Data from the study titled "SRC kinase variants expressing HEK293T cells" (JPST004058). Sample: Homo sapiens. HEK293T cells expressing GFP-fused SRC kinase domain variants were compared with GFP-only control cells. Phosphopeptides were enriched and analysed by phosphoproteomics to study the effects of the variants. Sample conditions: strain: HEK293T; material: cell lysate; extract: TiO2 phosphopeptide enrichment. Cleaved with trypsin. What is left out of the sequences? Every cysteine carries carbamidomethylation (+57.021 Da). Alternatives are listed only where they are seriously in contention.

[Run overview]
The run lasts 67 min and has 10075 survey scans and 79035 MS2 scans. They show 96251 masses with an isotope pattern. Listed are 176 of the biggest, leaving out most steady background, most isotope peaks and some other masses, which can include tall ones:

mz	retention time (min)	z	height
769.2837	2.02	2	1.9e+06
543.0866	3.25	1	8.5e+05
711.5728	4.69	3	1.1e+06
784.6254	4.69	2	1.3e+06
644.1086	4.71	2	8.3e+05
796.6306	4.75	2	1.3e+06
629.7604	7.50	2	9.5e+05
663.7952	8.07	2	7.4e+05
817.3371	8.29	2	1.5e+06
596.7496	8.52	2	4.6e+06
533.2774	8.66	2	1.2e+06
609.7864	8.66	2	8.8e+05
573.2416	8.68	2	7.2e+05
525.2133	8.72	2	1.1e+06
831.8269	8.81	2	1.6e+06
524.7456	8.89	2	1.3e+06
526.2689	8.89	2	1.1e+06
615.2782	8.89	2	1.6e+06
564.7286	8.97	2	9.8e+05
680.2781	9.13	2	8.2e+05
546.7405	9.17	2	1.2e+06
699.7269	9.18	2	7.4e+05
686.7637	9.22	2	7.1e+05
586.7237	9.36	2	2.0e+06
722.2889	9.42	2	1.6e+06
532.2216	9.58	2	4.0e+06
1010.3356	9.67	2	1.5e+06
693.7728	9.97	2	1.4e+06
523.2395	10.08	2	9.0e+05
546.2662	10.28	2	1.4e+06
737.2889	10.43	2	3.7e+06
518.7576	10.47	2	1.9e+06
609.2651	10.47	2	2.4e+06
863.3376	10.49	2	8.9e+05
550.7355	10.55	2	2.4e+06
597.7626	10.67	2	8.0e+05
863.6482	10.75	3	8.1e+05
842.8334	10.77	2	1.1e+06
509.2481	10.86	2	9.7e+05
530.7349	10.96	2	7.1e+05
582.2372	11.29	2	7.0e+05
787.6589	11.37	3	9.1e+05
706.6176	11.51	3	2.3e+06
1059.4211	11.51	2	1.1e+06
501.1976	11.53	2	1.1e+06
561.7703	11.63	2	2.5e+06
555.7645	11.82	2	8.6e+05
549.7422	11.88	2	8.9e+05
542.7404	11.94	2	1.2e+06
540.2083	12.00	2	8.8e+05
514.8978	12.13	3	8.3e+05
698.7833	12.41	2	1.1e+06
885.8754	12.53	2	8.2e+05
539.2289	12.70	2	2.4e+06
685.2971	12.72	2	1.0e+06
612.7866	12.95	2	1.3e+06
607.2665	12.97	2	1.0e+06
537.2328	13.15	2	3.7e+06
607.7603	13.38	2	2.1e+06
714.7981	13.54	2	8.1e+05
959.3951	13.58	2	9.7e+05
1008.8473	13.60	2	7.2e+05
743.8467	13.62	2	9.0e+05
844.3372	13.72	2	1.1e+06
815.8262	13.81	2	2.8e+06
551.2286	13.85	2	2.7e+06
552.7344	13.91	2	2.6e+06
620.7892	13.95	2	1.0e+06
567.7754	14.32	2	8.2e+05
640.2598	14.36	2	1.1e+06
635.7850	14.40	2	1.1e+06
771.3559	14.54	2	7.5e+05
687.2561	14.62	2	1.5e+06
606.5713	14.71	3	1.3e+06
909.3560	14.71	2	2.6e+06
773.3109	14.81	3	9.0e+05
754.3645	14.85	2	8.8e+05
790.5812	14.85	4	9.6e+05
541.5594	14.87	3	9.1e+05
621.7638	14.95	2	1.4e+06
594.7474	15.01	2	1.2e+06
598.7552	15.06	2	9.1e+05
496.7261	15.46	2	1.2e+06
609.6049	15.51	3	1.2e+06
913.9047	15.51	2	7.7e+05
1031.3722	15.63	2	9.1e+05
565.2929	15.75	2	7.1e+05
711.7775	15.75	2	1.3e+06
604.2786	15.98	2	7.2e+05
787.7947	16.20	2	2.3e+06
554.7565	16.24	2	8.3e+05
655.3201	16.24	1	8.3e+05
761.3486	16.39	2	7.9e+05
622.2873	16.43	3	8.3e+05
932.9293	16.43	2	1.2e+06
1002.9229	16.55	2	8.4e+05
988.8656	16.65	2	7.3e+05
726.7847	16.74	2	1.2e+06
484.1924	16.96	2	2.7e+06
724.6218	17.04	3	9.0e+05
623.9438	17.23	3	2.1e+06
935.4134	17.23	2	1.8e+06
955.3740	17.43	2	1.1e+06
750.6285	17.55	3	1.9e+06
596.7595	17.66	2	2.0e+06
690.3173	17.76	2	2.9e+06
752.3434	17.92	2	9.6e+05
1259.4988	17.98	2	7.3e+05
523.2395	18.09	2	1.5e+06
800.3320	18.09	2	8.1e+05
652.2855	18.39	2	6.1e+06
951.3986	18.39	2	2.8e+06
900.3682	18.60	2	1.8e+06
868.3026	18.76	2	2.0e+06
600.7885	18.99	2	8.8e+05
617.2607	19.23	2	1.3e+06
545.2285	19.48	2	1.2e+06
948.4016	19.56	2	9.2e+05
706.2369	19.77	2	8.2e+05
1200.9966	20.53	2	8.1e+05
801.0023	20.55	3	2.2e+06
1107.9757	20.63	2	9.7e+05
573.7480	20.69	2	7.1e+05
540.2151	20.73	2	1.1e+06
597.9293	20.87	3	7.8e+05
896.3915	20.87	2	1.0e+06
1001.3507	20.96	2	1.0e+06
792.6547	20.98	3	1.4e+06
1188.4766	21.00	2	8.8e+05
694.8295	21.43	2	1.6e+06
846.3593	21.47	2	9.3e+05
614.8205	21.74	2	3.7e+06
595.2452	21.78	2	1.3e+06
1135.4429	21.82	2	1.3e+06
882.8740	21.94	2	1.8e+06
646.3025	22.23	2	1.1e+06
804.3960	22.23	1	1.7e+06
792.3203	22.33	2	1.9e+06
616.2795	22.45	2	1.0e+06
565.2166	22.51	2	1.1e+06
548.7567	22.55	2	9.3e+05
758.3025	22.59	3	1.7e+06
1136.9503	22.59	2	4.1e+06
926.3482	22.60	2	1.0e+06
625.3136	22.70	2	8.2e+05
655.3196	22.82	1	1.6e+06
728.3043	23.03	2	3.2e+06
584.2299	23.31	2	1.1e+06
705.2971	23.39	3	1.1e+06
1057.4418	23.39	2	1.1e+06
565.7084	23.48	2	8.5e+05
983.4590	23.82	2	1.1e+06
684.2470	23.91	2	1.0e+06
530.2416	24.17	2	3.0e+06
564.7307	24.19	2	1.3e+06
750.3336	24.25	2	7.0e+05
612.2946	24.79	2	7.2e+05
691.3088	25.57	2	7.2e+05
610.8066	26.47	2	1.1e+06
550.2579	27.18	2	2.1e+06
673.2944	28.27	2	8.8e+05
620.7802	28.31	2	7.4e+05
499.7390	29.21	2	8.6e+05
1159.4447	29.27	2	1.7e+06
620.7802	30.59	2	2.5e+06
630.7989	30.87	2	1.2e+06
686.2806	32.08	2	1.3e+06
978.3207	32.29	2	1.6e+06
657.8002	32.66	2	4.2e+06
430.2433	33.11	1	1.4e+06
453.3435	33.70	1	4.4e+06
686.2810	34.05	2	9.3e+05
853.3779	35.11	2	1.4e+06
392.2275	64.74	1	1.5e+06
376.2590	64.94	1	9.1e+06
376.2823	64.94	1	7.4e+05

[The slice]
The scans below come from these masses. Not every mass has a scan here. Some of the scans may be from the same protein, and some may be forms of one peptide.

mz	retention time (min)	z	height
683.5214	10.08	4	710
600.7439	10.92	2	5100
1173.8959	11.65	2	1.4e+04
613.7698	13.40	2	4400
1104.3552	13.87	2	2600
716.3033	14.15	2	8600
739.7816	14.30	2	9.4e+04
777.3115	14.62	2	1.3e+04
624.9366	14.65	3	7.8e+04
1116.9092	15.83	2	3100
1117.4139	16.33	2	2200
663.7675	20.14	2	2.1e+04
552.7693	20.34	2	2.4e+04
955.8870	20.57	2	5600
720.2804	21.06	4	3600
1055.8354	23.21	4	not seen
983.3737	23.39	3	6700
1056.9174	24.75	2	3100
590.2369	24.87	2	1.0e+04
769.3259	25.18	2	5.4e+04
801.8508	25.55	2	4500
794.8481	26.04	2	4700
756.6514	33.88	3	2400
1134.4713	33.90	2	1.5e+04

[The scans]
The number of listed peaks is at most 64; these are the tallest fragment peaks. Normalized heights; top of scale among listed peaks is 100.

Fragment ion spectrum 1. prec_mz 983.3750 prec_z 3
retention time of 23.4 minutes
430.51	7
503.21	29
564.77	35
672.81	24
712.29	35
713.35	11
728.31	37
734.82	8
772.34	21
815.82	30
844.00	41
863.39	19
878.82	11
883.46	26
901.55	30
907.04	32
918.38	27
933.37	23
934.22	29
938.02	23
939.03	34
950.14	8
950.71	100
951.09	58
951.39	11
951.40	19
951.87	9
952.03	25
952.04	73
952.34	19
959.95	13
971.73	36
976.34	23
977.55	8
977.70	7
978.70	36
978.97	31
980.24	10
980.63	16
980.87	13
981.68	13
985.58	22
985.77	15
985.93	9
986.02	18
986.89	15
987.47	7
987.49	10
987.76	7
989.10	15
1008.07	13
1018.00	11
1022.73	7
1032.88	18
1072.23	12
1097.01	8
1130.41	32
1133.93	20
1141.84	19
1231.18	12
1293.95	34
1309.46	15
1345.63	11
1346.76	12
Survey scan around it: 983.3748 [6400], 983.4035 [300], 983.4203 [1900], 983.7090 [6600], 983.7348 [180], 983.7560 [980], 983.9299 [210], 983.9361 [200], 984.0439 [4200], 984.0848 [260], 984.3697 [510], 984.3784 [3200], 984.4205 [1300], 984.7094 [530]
Proposed peptide: DDSTHES[+79.9663]LSQESES[+79.9663]EEDGIHVDSQK 20%; alternatively DDS[+79.9663]THESLSQESES[+79.9663]EEDGIHVDSQK 15%; alternatively DDST[+79.9663]HESLSQESES[+79.9663]EEDGIHVDSQK 10%; alternatively DDSTHESLS[+79.9663]QESES[+79.9663]EEDGIHVDSQK 5%
Positional isomers that this scan does not fully resolve.
From: RNA polymerase II-associated protein 3 (RPAP3, Q9H6T3), if the peptide is right
Labelled peaks under the best match: 950.71 = prec-H3PO4+++, 712.29 = y12++, 1293.95 = b22++, 883.46 = y8, 1309.46 = b11, 713.35 = y6, 977.70 = prec-NH3+++

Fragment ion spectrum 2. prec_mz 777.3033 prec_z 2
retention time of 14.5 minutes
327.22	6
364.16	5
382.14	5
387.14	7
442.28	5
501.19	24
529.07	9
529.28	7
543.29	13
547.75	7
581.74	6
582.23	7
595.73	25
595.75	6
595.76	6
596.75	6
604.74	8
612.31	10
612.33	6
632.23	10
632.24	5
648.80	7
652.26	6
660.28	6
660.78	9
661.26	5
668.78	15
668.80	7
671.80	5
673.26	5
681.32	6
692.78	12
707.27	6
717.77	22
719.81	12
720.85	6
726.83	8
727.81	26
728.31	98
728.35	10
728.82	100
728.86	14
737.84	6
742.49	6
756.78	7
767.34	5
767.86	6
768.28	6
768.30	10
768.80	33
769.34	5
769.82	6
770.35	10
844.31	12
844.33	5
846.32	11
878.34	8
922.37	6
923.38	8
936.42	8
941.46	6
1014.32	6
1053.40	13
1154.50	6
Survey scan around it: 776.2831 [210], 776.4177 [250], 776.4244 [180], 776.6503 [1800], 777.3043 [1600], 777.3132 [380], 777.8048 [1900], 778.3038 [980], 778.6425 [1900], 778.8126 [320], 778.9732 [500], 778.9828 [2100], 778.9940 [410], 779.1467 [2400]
Proposed peptide: VARTDS[+79.9663]PDMHEDT 99%
From: DET1- and DDB1-associated protein 1 (DDA1, Q9BW61)
Labelled peaks: 728.82 = prec-H3PO4++ isotope, 728.31 = prec-H3PO4++, 595.73 = b10++, 501.19 = y4, 717.77 = b12++, 668.78 = b12-H3PO4++, 543.29 = b5, 1053.40 = b9, 844.31 = y7, 632.23 = y5, 768.30 = prec-H2O++, 612.31 = b6-H3PO4, 922.37 = b8, 327.22 = b3, 382.14 = int(HED)

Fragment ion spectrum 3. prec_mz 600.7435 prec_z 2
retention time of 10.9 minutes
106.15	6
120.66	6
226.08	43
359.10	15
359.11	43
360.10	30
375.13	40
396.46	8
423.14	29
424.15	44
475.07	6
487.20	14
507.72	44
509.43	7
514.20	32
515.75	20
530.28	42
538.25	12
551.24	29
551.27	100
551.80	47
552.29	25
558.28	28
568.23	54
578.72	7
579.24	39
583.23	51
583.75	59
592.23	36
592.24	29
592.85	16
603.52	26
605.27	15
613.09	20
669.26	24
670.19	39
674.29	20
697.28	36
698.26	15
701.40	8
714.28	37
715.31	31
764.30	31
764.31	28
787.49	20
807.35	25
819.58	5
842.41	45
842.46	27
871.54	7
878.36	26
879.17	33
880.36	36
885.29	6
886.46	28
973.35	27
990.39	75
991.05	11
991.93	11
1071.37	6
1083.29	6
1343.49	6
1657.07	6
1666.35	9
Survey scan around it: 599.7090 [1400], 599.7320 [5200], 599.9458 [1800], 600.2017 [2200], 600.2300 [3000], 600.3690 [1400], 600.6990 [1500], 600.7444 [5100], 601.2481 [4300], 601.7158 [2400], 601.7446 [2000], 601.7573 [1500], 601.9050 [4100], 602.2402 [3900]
Proposed peptide: GHQNNYKPY[+79.9663] 98%
From: Isoform 3 of Heterogeneous nuclear ribonucleoprotein A/B (HNRNPAB, Q99729-3) (or a close relative)
Labelled peaks: 842.41 = b7, 714.28 = b6, 697.28 = b6-NH3, 764.30 = y5, 551.24 = b5, 592.24 = prec-NH3++, 878.36 = y6, 359.10 = y2, 487.20 = y3

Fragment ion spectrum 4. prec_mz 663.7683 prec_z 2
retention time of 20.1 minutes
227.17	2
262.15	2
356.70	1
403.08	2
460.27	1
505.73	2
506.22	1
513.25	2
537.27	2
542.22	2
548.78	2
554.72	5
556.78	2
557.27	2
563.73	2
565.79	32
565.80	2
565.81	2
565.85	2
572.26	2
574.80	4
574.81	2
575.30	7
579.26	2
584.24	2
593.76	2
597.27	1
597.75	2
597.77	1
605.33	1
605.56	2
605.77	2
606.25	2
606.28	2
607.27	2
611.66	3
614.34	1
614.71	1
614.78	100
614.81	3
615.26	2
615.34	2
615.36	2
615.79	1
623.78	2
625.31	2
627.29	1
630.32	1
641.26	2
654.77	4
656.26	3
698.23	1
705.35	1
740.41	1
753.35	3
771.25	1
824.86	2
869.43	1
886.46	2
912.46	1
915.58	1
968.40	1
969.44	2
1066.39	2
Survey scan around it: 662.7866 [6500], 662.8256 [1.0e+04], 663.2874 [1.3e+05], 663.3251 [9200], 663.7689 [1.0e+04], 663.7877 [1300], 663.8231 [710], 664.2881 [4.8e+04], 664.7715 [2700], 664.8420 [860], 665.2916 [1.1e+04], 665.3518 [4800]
Proposed peptide: AFS[+79.9663]RGGSLES[+79.9663]R 85%; alternatively AFS[+79.9663]RGGS[+79.9663]LESR 15%
Positional isomers that this scan does not fully resolve.
From: Proline and serine-rich protein 2 (PROSER2, Q86WR7)
Labelled peaks under the best match: 614.78 = prec-H3PO4++, 554.72 = y9++, 654.77 = prec-H2O++, 656.26 = b6, 505.73 = y9-H3PO4++, 584.24 = y4, 579.26 = y10-H3PO4++, 542.22 = b4, 968.40 = b9-NH3, 630.32 = y6-H3PO4

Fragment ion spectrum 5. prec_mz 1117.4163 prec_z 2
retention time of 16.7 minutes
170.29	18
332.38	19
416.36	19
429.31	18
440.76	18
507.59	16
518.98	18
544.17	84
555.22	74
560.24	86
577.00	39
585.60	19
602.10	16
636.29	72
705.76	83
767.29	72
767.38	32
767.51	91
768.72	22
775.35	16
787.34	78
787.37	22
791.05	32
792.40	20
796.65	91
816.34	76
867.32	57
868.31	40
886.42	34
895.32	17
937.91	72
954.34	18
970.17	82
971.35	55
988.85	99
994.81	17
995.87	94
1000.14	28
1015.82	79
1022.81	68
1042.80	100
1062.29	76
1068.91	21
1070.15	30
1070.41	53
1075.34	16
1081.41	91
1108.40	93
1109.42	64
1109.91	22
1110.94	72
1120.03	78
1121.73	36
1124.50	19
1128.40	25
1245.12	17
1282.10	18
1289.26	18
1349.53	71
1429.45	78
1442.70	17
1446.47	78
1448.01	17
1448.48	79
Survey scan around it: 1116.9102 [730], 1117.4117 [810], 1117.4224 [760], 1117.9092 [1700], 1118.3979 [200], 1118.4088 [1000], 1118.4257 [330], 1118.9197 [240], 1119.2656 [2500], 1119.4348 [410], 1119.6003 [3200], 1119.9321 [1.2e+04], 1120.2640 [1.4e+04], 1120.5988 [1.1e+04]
Proposed peptide: GSSEQAES[+79.9663]DNM[+15.9949]DVPPEDDSK with an M+1 precursor 25%
From: Interleukin enhancer-binding factor 3 (ILF3, Q12906), if the peptide is right
Labelled peaks: 1108.40 = prec-NH3++, 560.24 = b6, 1429.45 = b13-NH3, 787.34 = y7, 1446.47 = b13, 886.42 = y8

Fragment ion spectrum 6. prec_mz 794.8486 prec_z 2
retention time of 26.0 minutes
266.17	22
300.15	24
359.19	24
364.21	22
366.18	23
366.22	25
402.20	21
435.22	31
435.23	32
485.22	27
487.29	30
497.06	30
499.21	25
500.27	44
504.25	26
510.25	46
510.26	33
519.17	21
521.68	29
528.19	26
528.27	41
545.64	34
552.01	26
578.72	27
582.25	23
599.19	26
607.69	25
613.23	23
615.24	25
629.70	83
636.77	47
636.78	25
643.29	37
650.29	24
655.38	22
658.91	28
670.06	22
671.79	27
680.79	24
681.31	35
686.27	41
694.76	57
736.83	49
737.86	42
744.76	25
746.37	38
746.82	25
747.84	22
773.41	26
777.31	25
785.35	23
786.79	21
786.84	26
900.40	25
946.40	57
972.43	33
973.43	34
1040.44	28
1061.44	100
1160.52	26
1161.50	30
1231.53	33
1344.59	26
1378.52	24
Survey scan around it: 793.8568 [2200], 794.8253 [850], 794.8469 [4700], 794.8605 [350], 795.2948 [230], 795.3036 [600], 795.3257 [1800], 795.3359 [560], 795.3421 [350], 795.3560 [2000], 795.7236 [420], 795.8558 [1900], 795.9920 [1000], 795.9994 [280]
Proposed peptide: EVEAVDSEY[+79.9663]QLAR 98%
From: Nardilysin (NRDC, O43847)
Labelled peaks: 1061.44 = y8, 946.40 = y7, 510.25 = b5-H2O, 500.27 = a5, 528.27 = b5, 643.29 = b6, 1231.53 = y10, 487.29 = y4, 671.79 = y11-H2O++, 1160.52 = y9, 680.79 = y11++

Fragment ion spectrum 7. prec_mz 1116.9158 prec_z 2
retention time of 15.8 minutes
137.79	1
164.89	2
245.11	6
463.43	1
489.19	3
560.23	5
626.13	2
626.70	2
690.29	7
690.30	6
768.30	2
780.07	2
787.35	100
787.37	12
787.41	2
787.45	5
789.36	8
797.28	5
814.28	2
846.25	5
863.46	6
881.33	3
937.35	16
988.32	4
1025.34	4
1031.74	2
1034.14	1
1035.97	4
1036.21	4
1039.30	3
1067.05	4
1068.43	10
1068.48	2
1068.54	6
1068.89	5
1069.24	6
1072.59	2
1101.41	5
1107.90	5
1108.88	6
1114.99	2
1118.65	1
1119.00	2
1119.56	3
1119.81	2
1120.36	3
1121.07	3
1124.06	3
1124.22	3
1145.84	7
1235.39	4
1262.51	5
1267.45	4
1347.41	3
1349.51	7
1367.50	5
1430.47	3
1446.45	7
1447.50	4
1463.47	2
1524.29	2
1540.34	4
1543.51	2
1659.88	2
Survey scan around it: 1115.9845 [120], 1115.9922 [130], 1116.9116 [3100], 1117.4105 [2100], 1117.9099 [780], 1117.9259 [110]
Proposed peptide: GSSEQAES[+79.9663]DNM[+15.9949]DVPPEDDSK 90%
From: Interleukin enhancer-binding factor 3 (ILF3, Q12906)
Labelled peaks: 787.35 = y7, 1446.45 = b13, 690.30 = y6, 1107.90 = prec-H2O++, 1262.51 = y11, 560.23 = b6, 1347.41 = b12, 489.19 = b5, 1543.51 = b14

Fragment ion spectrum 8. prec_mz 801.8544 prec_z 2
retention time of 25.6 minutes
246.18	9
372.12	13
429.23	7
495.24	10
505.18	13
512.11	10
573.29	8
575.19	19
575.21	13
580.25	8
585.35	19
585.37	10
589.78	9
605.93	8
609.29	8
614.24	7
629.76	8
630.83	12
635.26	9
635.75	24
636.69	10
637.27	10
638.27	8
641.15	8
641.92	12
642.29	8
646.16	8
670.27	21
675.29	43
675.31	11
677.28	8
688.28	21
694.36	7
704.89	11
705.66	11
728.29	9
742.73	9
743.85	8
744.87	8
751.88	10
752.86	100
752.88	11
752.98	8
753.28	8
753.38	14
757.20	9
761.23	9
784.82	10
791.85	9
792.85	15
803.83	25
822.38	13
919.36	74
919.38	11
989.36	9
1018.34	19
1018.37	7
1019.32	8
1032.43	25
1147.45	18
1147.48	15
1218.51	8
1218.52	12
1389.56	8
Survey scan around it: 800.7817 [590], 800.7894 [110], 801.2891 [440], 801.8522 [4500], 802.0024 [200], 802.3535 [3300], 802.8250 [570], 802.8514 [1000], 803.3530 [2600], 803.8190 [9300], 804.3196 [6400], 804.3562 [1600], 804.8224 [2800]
Proposed peptide: RGS[+79.9663]LS[+79.9663]NAGDPEIVK 90%
From: Nardilysin (NRDC, O43847)
Labelled peaks: 752.86 = prec-H3PO4++, 670.27 = b12-H2O++, 1018.34 = b9, 792.85 = prec-H2O++, 585.37 = y5, 246.18 = y2, 677.28 = b6-H3PO4, 1389.56 = y12

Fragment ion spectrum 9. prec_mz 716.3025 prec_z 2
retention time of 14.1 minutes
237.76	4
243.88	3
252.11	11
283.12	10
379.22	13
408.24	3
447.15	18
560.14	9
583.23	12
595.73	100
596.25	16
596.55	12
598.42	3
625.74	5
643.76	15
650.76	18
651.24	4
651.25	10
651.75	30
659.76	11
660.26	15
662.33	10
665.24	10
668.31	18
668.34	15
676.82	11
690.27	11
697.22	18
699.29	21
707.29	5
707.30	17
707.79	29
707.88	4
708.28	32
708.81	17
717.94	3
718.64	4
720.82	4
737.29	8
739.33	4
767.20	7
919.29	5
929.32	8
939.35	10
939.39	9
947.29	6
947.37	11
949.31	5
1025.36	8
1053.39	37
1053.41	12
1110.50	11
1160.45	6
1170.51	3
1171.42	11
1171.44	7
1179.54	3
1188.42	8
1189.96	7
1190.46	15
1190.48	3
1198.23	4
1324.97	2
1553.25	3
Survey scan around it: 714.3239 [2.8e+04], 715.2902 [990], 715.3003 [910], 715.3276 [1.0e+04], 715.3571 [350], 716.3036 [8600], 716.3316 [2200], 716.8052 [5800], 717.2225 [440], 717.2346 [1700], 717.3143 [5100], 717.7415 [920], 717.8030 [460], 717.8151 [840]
Proposed peptide: IQHNSDY[+79.9663]SYPK 80%; alternatively IQHNSDYSY[+79.9663]PK 20%
Positional isomers that this scan does not fully resolve.
From: Trafficking protein particle complex subunit 8 (TRAPPC8, Q9Y2L5)
Labelled peaks under the best match: 595.73 = y9++, 1053.39 = y8, 708.28 = prec-NH3++ isotope, 707.79 = prec-NH3++, 650.76 = y10-H2O++, 1190.46 = y9, 660.26 = y10++ isotope, 659.76 = y10++, 1171.42 = b9-NH3, 939.35 = y7, 651.25 = y10-NH3++, 560.14 = int(NSDY[+79.9663]), 737.29 = y5, 1188.42 = b9, 1025.36 = b8, 707.29 = prec-H2O++

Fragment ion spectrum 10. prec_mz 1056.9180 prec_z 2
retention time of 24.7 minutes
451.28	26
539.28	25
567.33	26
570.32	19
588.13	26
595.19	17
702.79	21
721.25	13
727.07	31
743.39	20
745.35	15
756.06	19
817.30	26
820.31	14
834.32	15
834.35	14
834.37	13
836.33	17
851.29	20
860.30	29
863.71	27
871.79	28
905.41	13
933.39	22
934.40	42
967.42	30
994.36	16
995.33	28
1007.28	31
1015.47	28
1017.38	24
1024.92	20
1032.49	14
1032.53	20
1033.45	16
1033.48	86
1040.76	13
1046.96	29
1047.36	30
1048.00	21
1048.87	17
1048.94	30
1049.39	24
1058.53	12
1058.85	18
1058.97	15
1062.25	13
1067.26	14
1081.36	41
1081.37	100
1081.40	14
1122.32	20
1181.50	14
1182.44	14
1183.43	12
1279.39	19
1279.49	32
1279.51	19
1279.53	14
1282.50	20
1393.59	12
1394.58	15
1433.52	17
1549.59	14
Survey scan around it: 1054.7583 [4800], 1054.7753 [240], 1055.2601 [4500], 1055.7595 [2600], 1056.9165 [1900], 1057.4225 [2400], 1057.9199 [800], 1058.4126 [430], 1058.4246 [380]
Proposed peptide: TDM[+15.9949]DNQIVVSDY[+79.9663]AQM[+15.9949]DR 90%
From: T-complex protein 1 subunit delta (CCT4, P50991)
Labelled peaks: 1081.37 = y8, 817.30 = b7-NH3, 1017.38 = y8-CH4SO, 933.39 = b8, 1024.92 = prec-CH4SO++, 1279.51 = y10, 994.36 = y7, 834.32 = b7, 1032.49 = b9, 721.25 = b6, 905.41 = a8

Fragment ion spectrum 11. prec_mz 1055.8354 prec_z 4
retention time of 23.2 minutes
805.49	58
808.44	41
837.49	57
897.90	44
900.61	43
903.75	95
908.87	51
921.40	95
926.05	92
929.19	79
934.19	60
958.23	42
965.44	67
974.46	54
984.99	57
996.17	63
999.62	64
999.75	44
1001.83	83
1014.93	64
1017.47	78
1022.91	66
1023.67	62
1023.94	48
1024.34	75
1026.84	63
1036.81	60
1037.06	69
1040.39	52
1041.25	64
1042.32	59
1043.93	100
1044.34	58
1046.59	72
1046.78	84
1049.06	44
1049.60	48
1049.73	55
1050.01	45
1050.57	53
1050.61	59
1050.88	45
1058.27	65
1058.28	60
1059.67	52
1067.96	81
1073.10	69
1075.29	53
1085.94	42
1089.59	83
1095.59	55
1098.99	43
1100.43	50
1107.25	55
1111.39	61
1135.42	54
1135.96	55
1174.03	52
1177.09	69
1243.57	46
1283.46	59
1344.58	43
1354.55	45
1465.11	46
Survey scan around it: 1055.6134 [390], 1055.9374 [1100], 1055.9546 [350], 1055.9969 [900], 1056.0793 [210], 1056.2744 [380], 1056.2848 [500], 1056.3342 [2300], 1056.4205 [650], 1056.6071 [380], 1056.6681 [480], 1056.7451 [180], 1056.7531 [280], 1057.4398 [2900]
Proposed peptide: no reliable match

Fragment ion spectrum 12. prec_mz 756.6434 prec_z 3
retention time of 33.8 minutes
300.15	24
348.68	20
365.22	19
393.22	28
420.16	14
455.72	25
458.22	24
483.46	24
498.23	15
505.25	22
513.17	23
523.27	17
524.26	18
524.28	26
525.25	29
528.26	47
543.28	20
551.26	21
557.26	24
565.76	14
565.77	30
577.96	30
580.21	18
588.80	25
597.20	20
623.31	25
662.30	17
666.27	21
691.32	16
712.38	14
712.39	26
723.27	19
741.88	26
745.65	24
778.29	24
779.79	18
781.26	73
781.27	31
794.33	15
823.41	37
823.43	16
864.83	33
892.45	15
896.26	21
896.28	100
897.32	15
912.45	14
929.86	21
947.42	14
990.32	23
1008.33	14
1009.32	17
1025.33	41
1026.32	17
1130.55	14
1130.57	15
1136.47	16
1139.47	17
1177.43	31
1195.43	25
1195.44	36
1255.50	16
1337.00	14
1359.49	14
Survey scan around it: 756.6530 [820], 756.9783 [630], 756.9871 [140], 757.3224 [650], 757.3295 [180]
Proposed peptide: QPAIMPGQSYGLEDGSCSY[+79.9663]K 85%
From: Heterogeneous nuclear ribonucleoprotein L (HNRNPL, P14866)
Labelled peaks: 896.28 = y7, 781.26 = y6, 1025.33 = y8, 823.41 = b8, 1177.43 = y10-H2O, 393.22 = b4-NH3, 1195.43 = y10, 300.15 = int(GLE), 778.29 = y13-H2O++, 513.17 = y8++, 929.86 = y16++, 723.27 = y12++, 524.26 = b5-NH3, 523.27 = b5-H2O, 892.45 = b9-H2O, 1130.55 = b11

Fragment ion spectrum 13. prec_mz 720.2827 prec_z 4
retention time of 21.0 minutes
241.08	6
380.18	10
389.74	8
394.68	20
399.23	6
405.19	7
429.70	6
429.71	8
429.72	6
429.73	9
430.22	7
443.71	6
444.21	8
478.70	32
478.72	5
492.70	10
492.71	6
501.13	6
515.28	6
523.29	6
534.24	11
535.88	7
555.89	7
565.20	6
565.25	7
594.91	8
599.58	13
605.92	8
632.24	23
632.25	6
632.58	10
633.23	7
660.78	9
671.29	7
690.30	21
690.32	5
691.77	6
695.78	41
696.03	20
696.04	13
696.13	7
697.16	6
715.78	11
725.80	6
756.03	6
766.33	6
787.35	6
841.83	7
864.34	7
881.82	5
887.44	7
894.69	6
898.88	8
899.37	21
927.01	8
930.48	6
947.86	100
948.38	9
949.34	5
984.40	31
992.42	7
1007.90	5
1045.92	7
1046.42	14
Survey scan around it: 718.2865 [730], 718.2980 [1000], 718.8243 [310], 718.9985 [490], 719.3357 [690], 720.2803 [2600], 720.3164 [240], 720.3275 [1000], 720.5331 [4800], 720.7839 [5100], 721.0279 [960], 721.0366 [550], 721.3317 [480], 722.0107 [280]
Proposed peptide: VTRS[+79.9663]PS[+79.9663]PVPQEEHS[+79.9663]DPEMTEEEK 75%; alternatively VT[+79.9663]RSPS[+79.9663]PVPQEEHS[+79.9663]DPEMTEEEK 5%
Positional isomers that this scan does not fully resolve.
From: Arginine/serine-rich protein PNISR (PNISR, Q8TF01), if the peptide is right
Labelled peaks under the best match: 947.86 = y15++, 695.78 = prec-H3PO4++++, 984.40 = b8, 632.24 = y15+++, 690.30 = b6-H3PO4, 696.03 = prec-H3PO4++++ isotope, 1046.42 = y17++ isotope, 696.04 = prec-H3PO4++++ isotope, 534.24 = y4, 715.78 = prec-H2O++++, 492.70 = b8++, 660.78 = b11-H2O++, 898.88 = y15-H3PO4++, 927.01 = y22+++, 1045.92 = y17++, 405.19 = y3, 992.42 = y8, 443.71 = b8-H3PO4++, 766.33 = y6, 523.29 = b5-H3PO4, 725.80 = b12-NH3++, 787.35 = b7-H3PO4, 1007.90 = b17-H3PO4++

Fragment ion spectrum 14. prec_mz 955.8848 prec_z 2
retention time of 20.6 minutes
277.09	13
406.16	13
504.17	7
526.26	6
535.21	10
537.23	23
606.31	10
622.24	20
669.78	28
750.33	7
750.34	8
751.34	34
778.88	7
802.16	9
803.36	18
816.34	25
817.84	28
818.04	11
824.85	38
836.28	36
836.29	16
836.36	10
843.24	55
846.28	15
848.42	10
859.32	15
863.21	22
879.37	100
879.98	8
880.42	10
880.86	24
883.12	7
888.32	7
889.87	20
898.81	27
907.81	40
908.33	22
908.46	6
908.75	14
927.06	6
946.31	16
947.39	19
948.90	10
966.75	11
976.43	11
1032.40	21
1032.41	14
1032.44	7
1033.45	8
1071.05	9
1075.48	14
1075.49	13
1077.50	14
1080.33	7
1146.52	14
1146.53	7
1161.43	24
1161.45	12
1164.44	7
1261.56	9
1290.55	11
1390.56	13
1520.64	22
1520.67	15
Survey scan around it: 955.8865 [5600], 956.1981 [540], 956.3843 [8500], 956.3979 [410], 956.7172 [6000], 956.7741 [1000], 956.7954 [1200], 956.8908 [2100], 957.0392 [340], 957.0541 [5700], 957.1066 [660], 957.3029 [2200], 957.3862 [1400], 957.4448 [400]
Proposed peptide: FEEESKEPVADEEEED 99%
From: Methylosome subunit pICln (CLNS1A, P54105)
Labelled peaks: 879.37 = b7, 824.85 = b14++, 836.28 = y7, 817.84 = y14++, 816.34 = b14-NH3++, 880.86 = b15-NH3++, 1032.40 = y9, 622.24 = b5, 947.39 = prec-NH3++, 406.16 = b3, 1075.49 = b9, 1161.45 = y10, 976.43 = b8, 535.21 = b4, 1261.56 = b11, 750.33 = b6, 1146.53 = b10

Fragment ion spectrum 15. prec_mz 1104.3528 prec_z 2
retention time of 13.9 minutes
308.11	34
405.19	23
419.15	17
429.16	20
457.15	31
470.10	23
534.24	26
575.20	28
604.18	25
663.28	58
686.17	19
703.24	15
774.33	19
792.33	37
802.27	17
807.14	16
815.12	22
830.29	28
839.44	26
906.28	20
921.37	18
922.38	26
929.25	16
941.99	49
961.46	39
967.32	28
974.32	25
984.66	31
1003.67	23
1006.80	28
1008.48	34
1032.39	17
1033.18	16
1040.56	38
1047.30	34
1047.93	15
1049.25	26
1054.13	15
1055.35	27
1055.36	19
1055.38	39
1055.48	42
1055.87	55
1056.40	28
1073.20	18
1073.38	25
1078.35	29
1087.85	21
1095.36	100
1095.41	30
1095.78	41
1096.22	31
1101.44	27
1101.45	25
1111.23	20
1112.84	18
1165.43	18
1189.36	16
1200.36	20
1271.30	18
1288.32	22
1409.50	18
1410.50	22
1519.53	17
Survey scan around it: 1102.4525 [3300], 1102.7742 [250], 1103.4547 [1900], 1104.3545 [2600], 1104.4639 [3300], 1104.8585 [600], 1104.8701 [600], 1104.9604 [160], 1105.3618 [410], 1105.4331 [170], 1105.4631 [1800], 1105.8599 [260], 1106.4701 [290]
Proposed peptide: S[+79.9663]EEEEDEDDEEEEEEEK 90%
From: Protein DEK (DEK, P35659)
Labelled peaks: 1095.36 = prec-H2O++, 663.28 = y5, 792.33 = y6, 457.15 = b4-H3PO4, 534.24 = y4, 1410.50 = y11 isotope, 1055.36 = prec-H3PO4++, 1409.50 = y11, 921.37 = y7, 1165.43 = y9, 1032.39 = y8-H2O, 1189.36 = b10-H3PO4

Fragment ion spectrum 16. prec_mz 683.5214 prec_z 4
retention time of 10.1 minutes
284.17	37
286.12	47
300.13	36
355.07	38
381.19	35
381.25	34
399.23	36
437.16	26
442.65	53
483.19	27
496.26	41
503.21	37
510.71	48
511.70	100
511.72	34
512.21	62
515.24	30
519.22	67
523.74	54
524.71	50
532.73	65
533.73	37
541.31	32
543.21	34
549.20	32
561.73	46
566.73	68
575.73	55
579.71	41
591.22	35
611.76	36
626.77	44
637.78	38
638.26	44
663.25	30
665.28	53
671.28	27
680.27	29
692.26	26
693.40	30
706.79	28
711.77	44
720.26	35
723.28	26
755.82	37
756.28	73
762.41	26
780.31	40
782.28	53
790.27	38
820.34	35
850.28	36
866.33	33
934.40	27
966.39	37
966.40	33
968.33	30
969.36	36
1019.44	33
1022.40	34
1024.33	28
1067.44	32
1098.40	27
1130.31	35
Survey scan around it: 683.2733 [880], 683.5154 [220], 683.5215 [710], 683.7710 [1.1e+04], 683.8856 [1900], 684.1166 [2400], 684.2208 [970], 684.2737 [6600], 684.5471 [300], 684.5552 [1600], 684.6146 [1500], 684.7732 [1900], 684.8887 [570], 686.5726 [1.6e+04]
Proposed peptide: AGDQHGGGGGGGGGAGAAGGGGGGENY[+79.9663]DDPHK 90%
From: Heterogeneous nuclear ribonucleoprotein L (HNRNPL, P14866)
Labelled peaks: 511.70 = b14++, 566.73 = b16-H2O++, 575.73 = b16++, 782.28 = y16-H2O++, 638.26 = b18-NH3++, 496.26 = y4, 780.31 = b23-H2O++, 637.78 = b18-H2O++, 284.17 = y2, 969.36 = y22++, 720.26 = y14++, 1022.40 = b14, 549.20 = y8++, 663.25 = y12++, 968.33 = y7, 680.27 = b8, 483.19 = b13++

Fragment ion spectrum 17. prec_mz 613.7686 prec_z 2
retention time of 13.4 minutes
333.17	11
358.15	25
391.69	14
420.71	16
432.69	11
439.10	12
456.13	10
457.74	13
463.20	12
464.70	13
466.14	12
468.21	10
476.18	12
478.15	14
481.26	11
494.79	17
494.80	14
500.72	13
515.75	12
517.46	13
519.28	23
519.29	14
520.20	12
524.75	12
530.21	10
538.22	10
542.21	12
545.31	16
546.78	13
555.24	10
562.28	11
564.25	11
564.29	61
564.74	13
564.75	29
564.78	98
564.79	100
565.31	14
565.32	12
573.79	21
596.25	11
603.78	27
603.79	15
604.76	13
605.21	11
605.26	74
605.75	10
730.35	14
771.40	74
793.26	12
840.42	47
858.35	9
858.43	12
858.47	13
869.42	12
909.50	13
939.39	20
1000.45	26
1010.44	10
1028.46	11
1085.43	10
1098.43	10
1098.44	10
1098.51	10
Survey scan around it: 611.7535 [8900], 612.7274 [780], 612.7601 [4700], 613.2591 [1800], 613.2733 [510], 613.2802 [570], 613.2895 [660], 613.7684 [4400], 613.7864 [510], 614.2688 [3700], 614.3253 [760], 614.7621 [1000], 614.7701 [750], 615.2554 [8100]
Proposed peptide: KCS[+79.9663]PEEIQR 98%
From: Ewing's tumor-associated antigen 1 (ETAA1, Q9NY74)
Labelled peaks: 564.78 = prec-H3PO4++, 605.26 = prec-NH3++, 771.40 = y6, 840.42 = y7-H3PO4, 1000.45 = y8-H3PO4, 358.15 = b3-H3PO4, 420.71 = y7-H3PO4++, 545.31 = y4, 604.76 = prec-H2O++, 439.10 = b3-NH3, 793.26 = b6-H2O, 1098.43 = y8, 456.13 = b3

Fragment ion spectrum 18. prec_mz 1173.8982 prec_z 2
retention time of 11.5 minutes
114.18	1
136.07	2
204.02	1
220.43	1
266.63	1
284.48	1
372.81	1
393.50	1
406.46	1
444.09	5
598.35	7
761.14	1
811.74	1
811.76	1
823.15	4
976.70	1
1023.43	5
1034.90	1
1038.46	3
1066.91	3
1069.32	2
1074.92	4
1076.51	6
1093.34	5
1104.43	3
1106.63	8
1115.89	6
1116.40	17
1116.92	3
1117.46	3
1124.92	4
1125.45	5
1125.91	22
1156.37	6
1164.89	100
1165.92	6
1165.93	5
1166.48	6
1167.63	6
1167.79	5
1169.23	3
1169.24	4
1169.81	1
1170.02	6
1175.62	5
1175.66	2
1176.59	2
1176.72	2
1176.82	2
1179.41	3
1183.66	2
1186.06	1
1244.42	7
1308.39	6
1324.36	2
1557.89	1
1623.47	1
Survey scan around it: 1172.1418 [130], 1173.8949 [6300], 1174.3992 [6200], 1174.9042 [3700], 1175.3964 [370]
Proposed peptide: no peptide assigned

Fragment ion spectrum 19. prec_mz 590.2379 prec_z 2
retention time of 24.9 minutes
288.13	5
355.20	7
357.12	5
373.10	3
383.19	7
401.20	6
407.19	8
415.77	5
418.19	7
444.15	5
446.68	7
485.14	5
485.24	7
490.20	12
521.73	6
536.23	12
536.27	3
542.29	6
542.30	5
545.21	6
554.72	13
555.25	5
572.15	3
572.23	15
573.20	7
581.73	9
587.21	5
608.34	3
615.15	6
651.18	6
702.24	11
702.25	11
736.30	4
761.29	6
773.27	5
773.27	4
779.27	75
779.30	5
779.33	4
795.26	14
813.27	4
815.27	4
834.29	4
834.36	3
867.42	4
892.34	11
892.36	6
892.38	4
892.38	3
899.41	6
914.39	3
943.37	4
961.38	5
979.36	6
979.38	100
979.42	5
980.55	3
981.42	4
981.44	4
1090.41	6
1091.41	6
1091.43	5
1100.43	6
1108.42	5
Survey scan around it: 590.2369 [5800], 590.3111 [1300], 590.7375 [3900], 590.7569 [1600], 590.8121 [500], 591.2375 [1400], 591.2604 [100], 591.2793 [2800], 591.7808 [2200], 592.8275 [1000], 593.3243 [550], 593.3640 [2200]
Proposed peptide: AESIY[+79.9663]EEMK 99%
From: Trafficking protein particle complex subunit 8 (TRAPPC8, Q9Y2L5)
Labelled peaks: 979.38 = y7, 779.27 = y5, 554.72 = y8++, 490.20 = y7++, 536.23 = y4, 892.34 = y6, 407.19 = y3, 383.19 = b4-H2O, 573.20 = int(ESIY[+79.9663]), 446.68 = y6++, 1091.41 = y8-NH3, 1090.41 = y8-H2O, 401.20 = b4, 1108.42 = y8, 444.15 = int(SIY[+79.9663]), 961.38 = y7-H2O, 773.27 = b6

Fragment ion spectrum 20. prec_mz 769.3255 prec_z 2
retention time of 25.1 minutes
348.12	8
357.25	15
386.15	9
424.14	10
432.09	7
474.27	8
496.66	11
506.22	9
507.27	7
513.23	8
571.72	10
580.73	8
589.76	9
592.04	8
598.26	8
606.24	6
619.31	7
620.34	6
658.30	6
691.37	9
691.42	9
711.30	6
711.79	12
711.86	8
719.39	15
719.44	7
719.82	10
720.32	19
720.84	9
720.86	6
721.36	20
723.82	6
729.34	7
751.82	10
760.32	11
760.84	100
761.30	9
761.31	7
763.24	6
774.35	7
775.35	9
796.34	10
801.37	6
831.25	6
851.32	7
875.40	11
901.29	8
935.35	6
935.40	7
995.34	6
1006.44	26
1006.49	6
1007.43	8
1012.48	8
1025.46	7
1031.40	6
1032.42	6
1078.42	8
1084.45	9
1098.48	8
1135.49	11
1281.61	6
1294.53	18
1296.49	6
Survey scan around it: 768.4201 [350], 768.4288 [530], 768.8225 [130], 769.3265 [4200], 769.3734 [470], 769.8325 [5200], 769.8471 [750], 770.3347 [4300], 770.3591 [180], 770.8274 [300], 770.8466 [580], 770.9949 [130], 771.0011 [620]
Proposed peptide: KDCEAY[+79.9663]ALQMTK 90%
From: Exosome RNA helicase MTR4 (MTREX, P42285)
Labelled peaks: 720.32 = prec-H3PO4++, 1294.53 = y10, 760.32 = prec-H2O++, 571.72 = b9-NH3++, 424.14 = b6++, 691.37 = y6, 386.15 = b3-H2O, 901.29 = b7-NH3, 507.27 = y4, 620.34 = y5, 1031.40 = b8

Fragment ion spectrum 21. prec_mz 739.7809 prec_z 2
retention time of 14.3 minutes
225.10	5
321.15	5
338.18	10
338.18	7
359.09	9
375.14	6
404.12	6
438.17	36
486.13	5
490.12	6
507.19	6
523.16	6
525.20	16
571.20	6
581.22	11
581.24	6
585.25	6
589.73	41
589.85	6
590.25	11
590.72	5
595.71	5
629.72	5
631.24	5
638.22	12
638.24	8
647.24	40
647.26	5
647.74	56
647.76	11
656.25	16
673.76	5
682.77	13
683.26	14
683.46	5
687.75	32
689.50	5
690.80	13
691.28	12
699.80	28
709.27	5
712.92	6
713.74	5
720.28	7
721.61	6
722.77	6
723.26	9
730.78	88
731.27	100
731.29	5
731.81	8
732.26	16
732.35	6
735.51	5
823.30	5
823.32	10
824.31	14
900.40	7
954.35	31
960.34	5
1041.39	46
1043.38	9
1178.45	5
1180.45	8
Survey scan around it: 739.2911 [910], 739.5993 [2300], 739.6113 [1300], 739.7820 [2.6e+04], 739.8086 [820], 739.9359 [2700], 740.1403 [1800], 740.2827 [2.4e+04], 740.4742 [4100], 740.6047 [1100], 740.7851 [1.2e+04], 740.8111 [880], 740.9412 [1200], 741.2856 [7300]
Proposed peptide: NADHSMNY[+79.9663]QYR 95%
From: Interleukin enhancer-binding factor 3 (ILF3, Q12906)
Labelled peaks: 731.27 = prec-NH3++, 730.78 = prec-H2O++, 647.74 = y9++ isotope, 1041.39 = y7, 589.73 = y8++, 647.24 = y9++, 438.17 = b4, 954.35 = y6, 525.20 = b5, 656.25 = b6, 682.77 = y10++, 690.80 = prec-H3PO4++, 581.22 = y8-NH3++, 823.32 = y5, 638.24 = b6-H2O, 338.18 = y2, 571.20 = b9++, 507.19 = b5-H2O, 709.27 = y4, 1178.45 = y8, 225.10 = int(HS), 673.76 = y10-H2O++, 321.15 = y2-NH3

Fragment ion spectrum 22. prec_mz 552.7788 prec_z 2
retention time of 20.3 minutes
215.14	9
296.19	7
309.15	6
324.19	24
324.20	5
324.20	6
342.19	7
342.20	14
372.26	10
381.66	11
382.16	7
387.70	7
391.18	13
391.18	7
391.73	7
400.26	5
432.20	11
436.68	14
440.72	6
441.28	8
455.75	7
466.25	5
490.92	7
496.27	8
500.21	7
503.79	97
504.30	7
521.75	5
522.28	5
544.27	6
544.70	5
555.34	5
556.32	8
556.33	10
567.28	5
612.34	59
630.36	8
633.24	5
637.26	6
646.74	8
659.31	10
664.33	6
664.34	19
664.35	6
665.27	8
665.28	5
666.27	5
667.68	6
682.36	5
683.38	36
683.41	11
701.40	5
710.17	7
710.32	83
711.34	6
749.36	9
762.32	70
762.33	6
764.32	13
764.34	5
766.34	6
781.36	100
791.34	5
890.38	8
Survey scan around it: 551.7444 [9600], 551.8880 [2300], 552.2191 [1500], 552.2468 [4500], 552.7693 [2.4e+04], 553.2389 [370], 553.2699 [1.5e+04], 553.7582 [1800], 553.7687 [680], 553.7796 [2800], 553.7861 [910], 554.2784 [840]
Proposed peptide: [-17.0265]-QLVAGNS[+79.9663]PKK 99%
From: Ribosomal RNA processing protein 36 homolog (RRP36, Q96EU6)
Labelled peaks: 781.36 = y7, 503.79 = prec-H3PO4++, 710.32 = y6, 612.34 = y6-H3PO4, 683.38 = y7-H3PO4, 324.19 = b3, 342.20 = y7-H3PO4++, 432.20 = y8-NH3++, 372.26 = y3, 441.28 = y4-H3PO4, 296.19 = a3, 391.18 = y7++, 391.73 = y8-H3PO4++, 544.27 = prec-NH3++, 440.72 = y8++, 764.34 = y7-NH3

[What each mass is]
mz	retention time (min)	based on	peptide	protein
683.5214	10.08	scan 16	AGDQHGGGGGGGGGAGAAGGGGGGENY[+79.9663]DDPHK	HNRNPL
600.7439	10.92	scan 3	GHQNNYKPY[+79.9663]	HNRNPAB (or a close relative)
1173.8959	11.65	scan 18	unknown	-
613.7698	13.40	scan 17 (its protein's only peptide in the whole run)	KCS[+79.9663]PEEIQR	ETAA1 (rests on one peptide)
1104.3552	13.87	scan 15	S[+79.9663]EEEEDEDDEEEEEEEK	DEK
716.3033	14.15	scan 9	IQHNSDY[+79.9663]SYPK (site uncertain)	TRAPPC8
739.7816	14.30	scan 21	NADHSMNY[+79.9663]QYR	ILF3
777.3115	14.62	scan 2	VARTDS[+79.9663]PDMHEDT	DDA1
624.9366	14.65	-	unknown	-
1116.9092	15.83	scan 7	GSSEQAES[+79.9663]DNM[+15.9949]DVPPEDDSK	ILF3
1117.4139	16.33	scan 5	GSSEQAES[+79.9663]DNM[+15.9949]DVPPEDDSK with an M+1 precursor (only a guess)	ILF3, if the peptide is right
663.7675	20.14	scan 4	AFS[+79.9663]RGGSLES[+79.9663]R (site uncertain)	PROSER2
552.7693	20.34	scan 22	[-17.0265]-QLVAGNS[+79.9663]PKK	RRP36
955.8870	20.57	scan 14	FEEESKEPVADEEEED	CLNS1A
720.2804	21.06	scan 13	VTRS[+79.9663]PS[+79.9663]PVPQEEHS[+79.9663]DPEMTEEEK (uncertain)	PNISR, if the peptide is right
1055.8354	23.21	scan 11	unknown	-
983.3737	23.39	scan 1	DDSTHES[+79.9663]LSQESES[+79.9663]EEDGIHVDSQK (only a guess)	RPAP3, if the peptide is right
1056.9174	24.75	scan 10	TDM[+15.9949]DNQIVVSDY[+79.9663]AQM[+15.9949]DR	CCT4
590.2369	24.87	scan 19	AESIY[+79.9663]EEMK	TRAPPC8
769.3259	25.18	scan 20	KDCEAY[+79.9663]ALQMTK	MTREX
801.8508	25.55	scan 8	RGS[+79.9663]LS[+79.9663]NAGDPEIVK	NRDC
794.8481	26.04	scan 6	EVEAVDSEY[+79.9663]QLAR	NRDC
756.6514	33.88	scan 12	QPAIMPGQSYGLEDGSCSY[+79.9663]K	HNRNPL
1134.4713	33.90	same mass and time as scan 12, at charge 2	QPAIMPGQSYGLEDGSCSY[+79.9663]K	HNRNPL

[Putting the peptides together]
- Scans 6 and 8: 2 peptides of Nardilysin (NRDC, O43847). These scans cover residues 92-105 and 307-319 of its 1151 residues.
- Scans 7 and 21: 2 peptides of Interleukin enhancer-binding factor 3 (ILF3, Q12906). These scans cover residues 55-74 and 884-894 of its 894 residues. Scan 5 may belong here too.
- Scans 9 and 19: 2 peptides of Trafficking protein particle complex subunit 8 (TRAPPC8, Q9Y2L5). These scans cover residues 173-183 and 207-215 of its 1435 residues.
- Scans 12 and 16: 2 peptides of Heterogeneous nuclear ribonucleoprotein L (HNRNPL, P14866). These scans cover residues 66-97 and 456-475 of its 589 residues.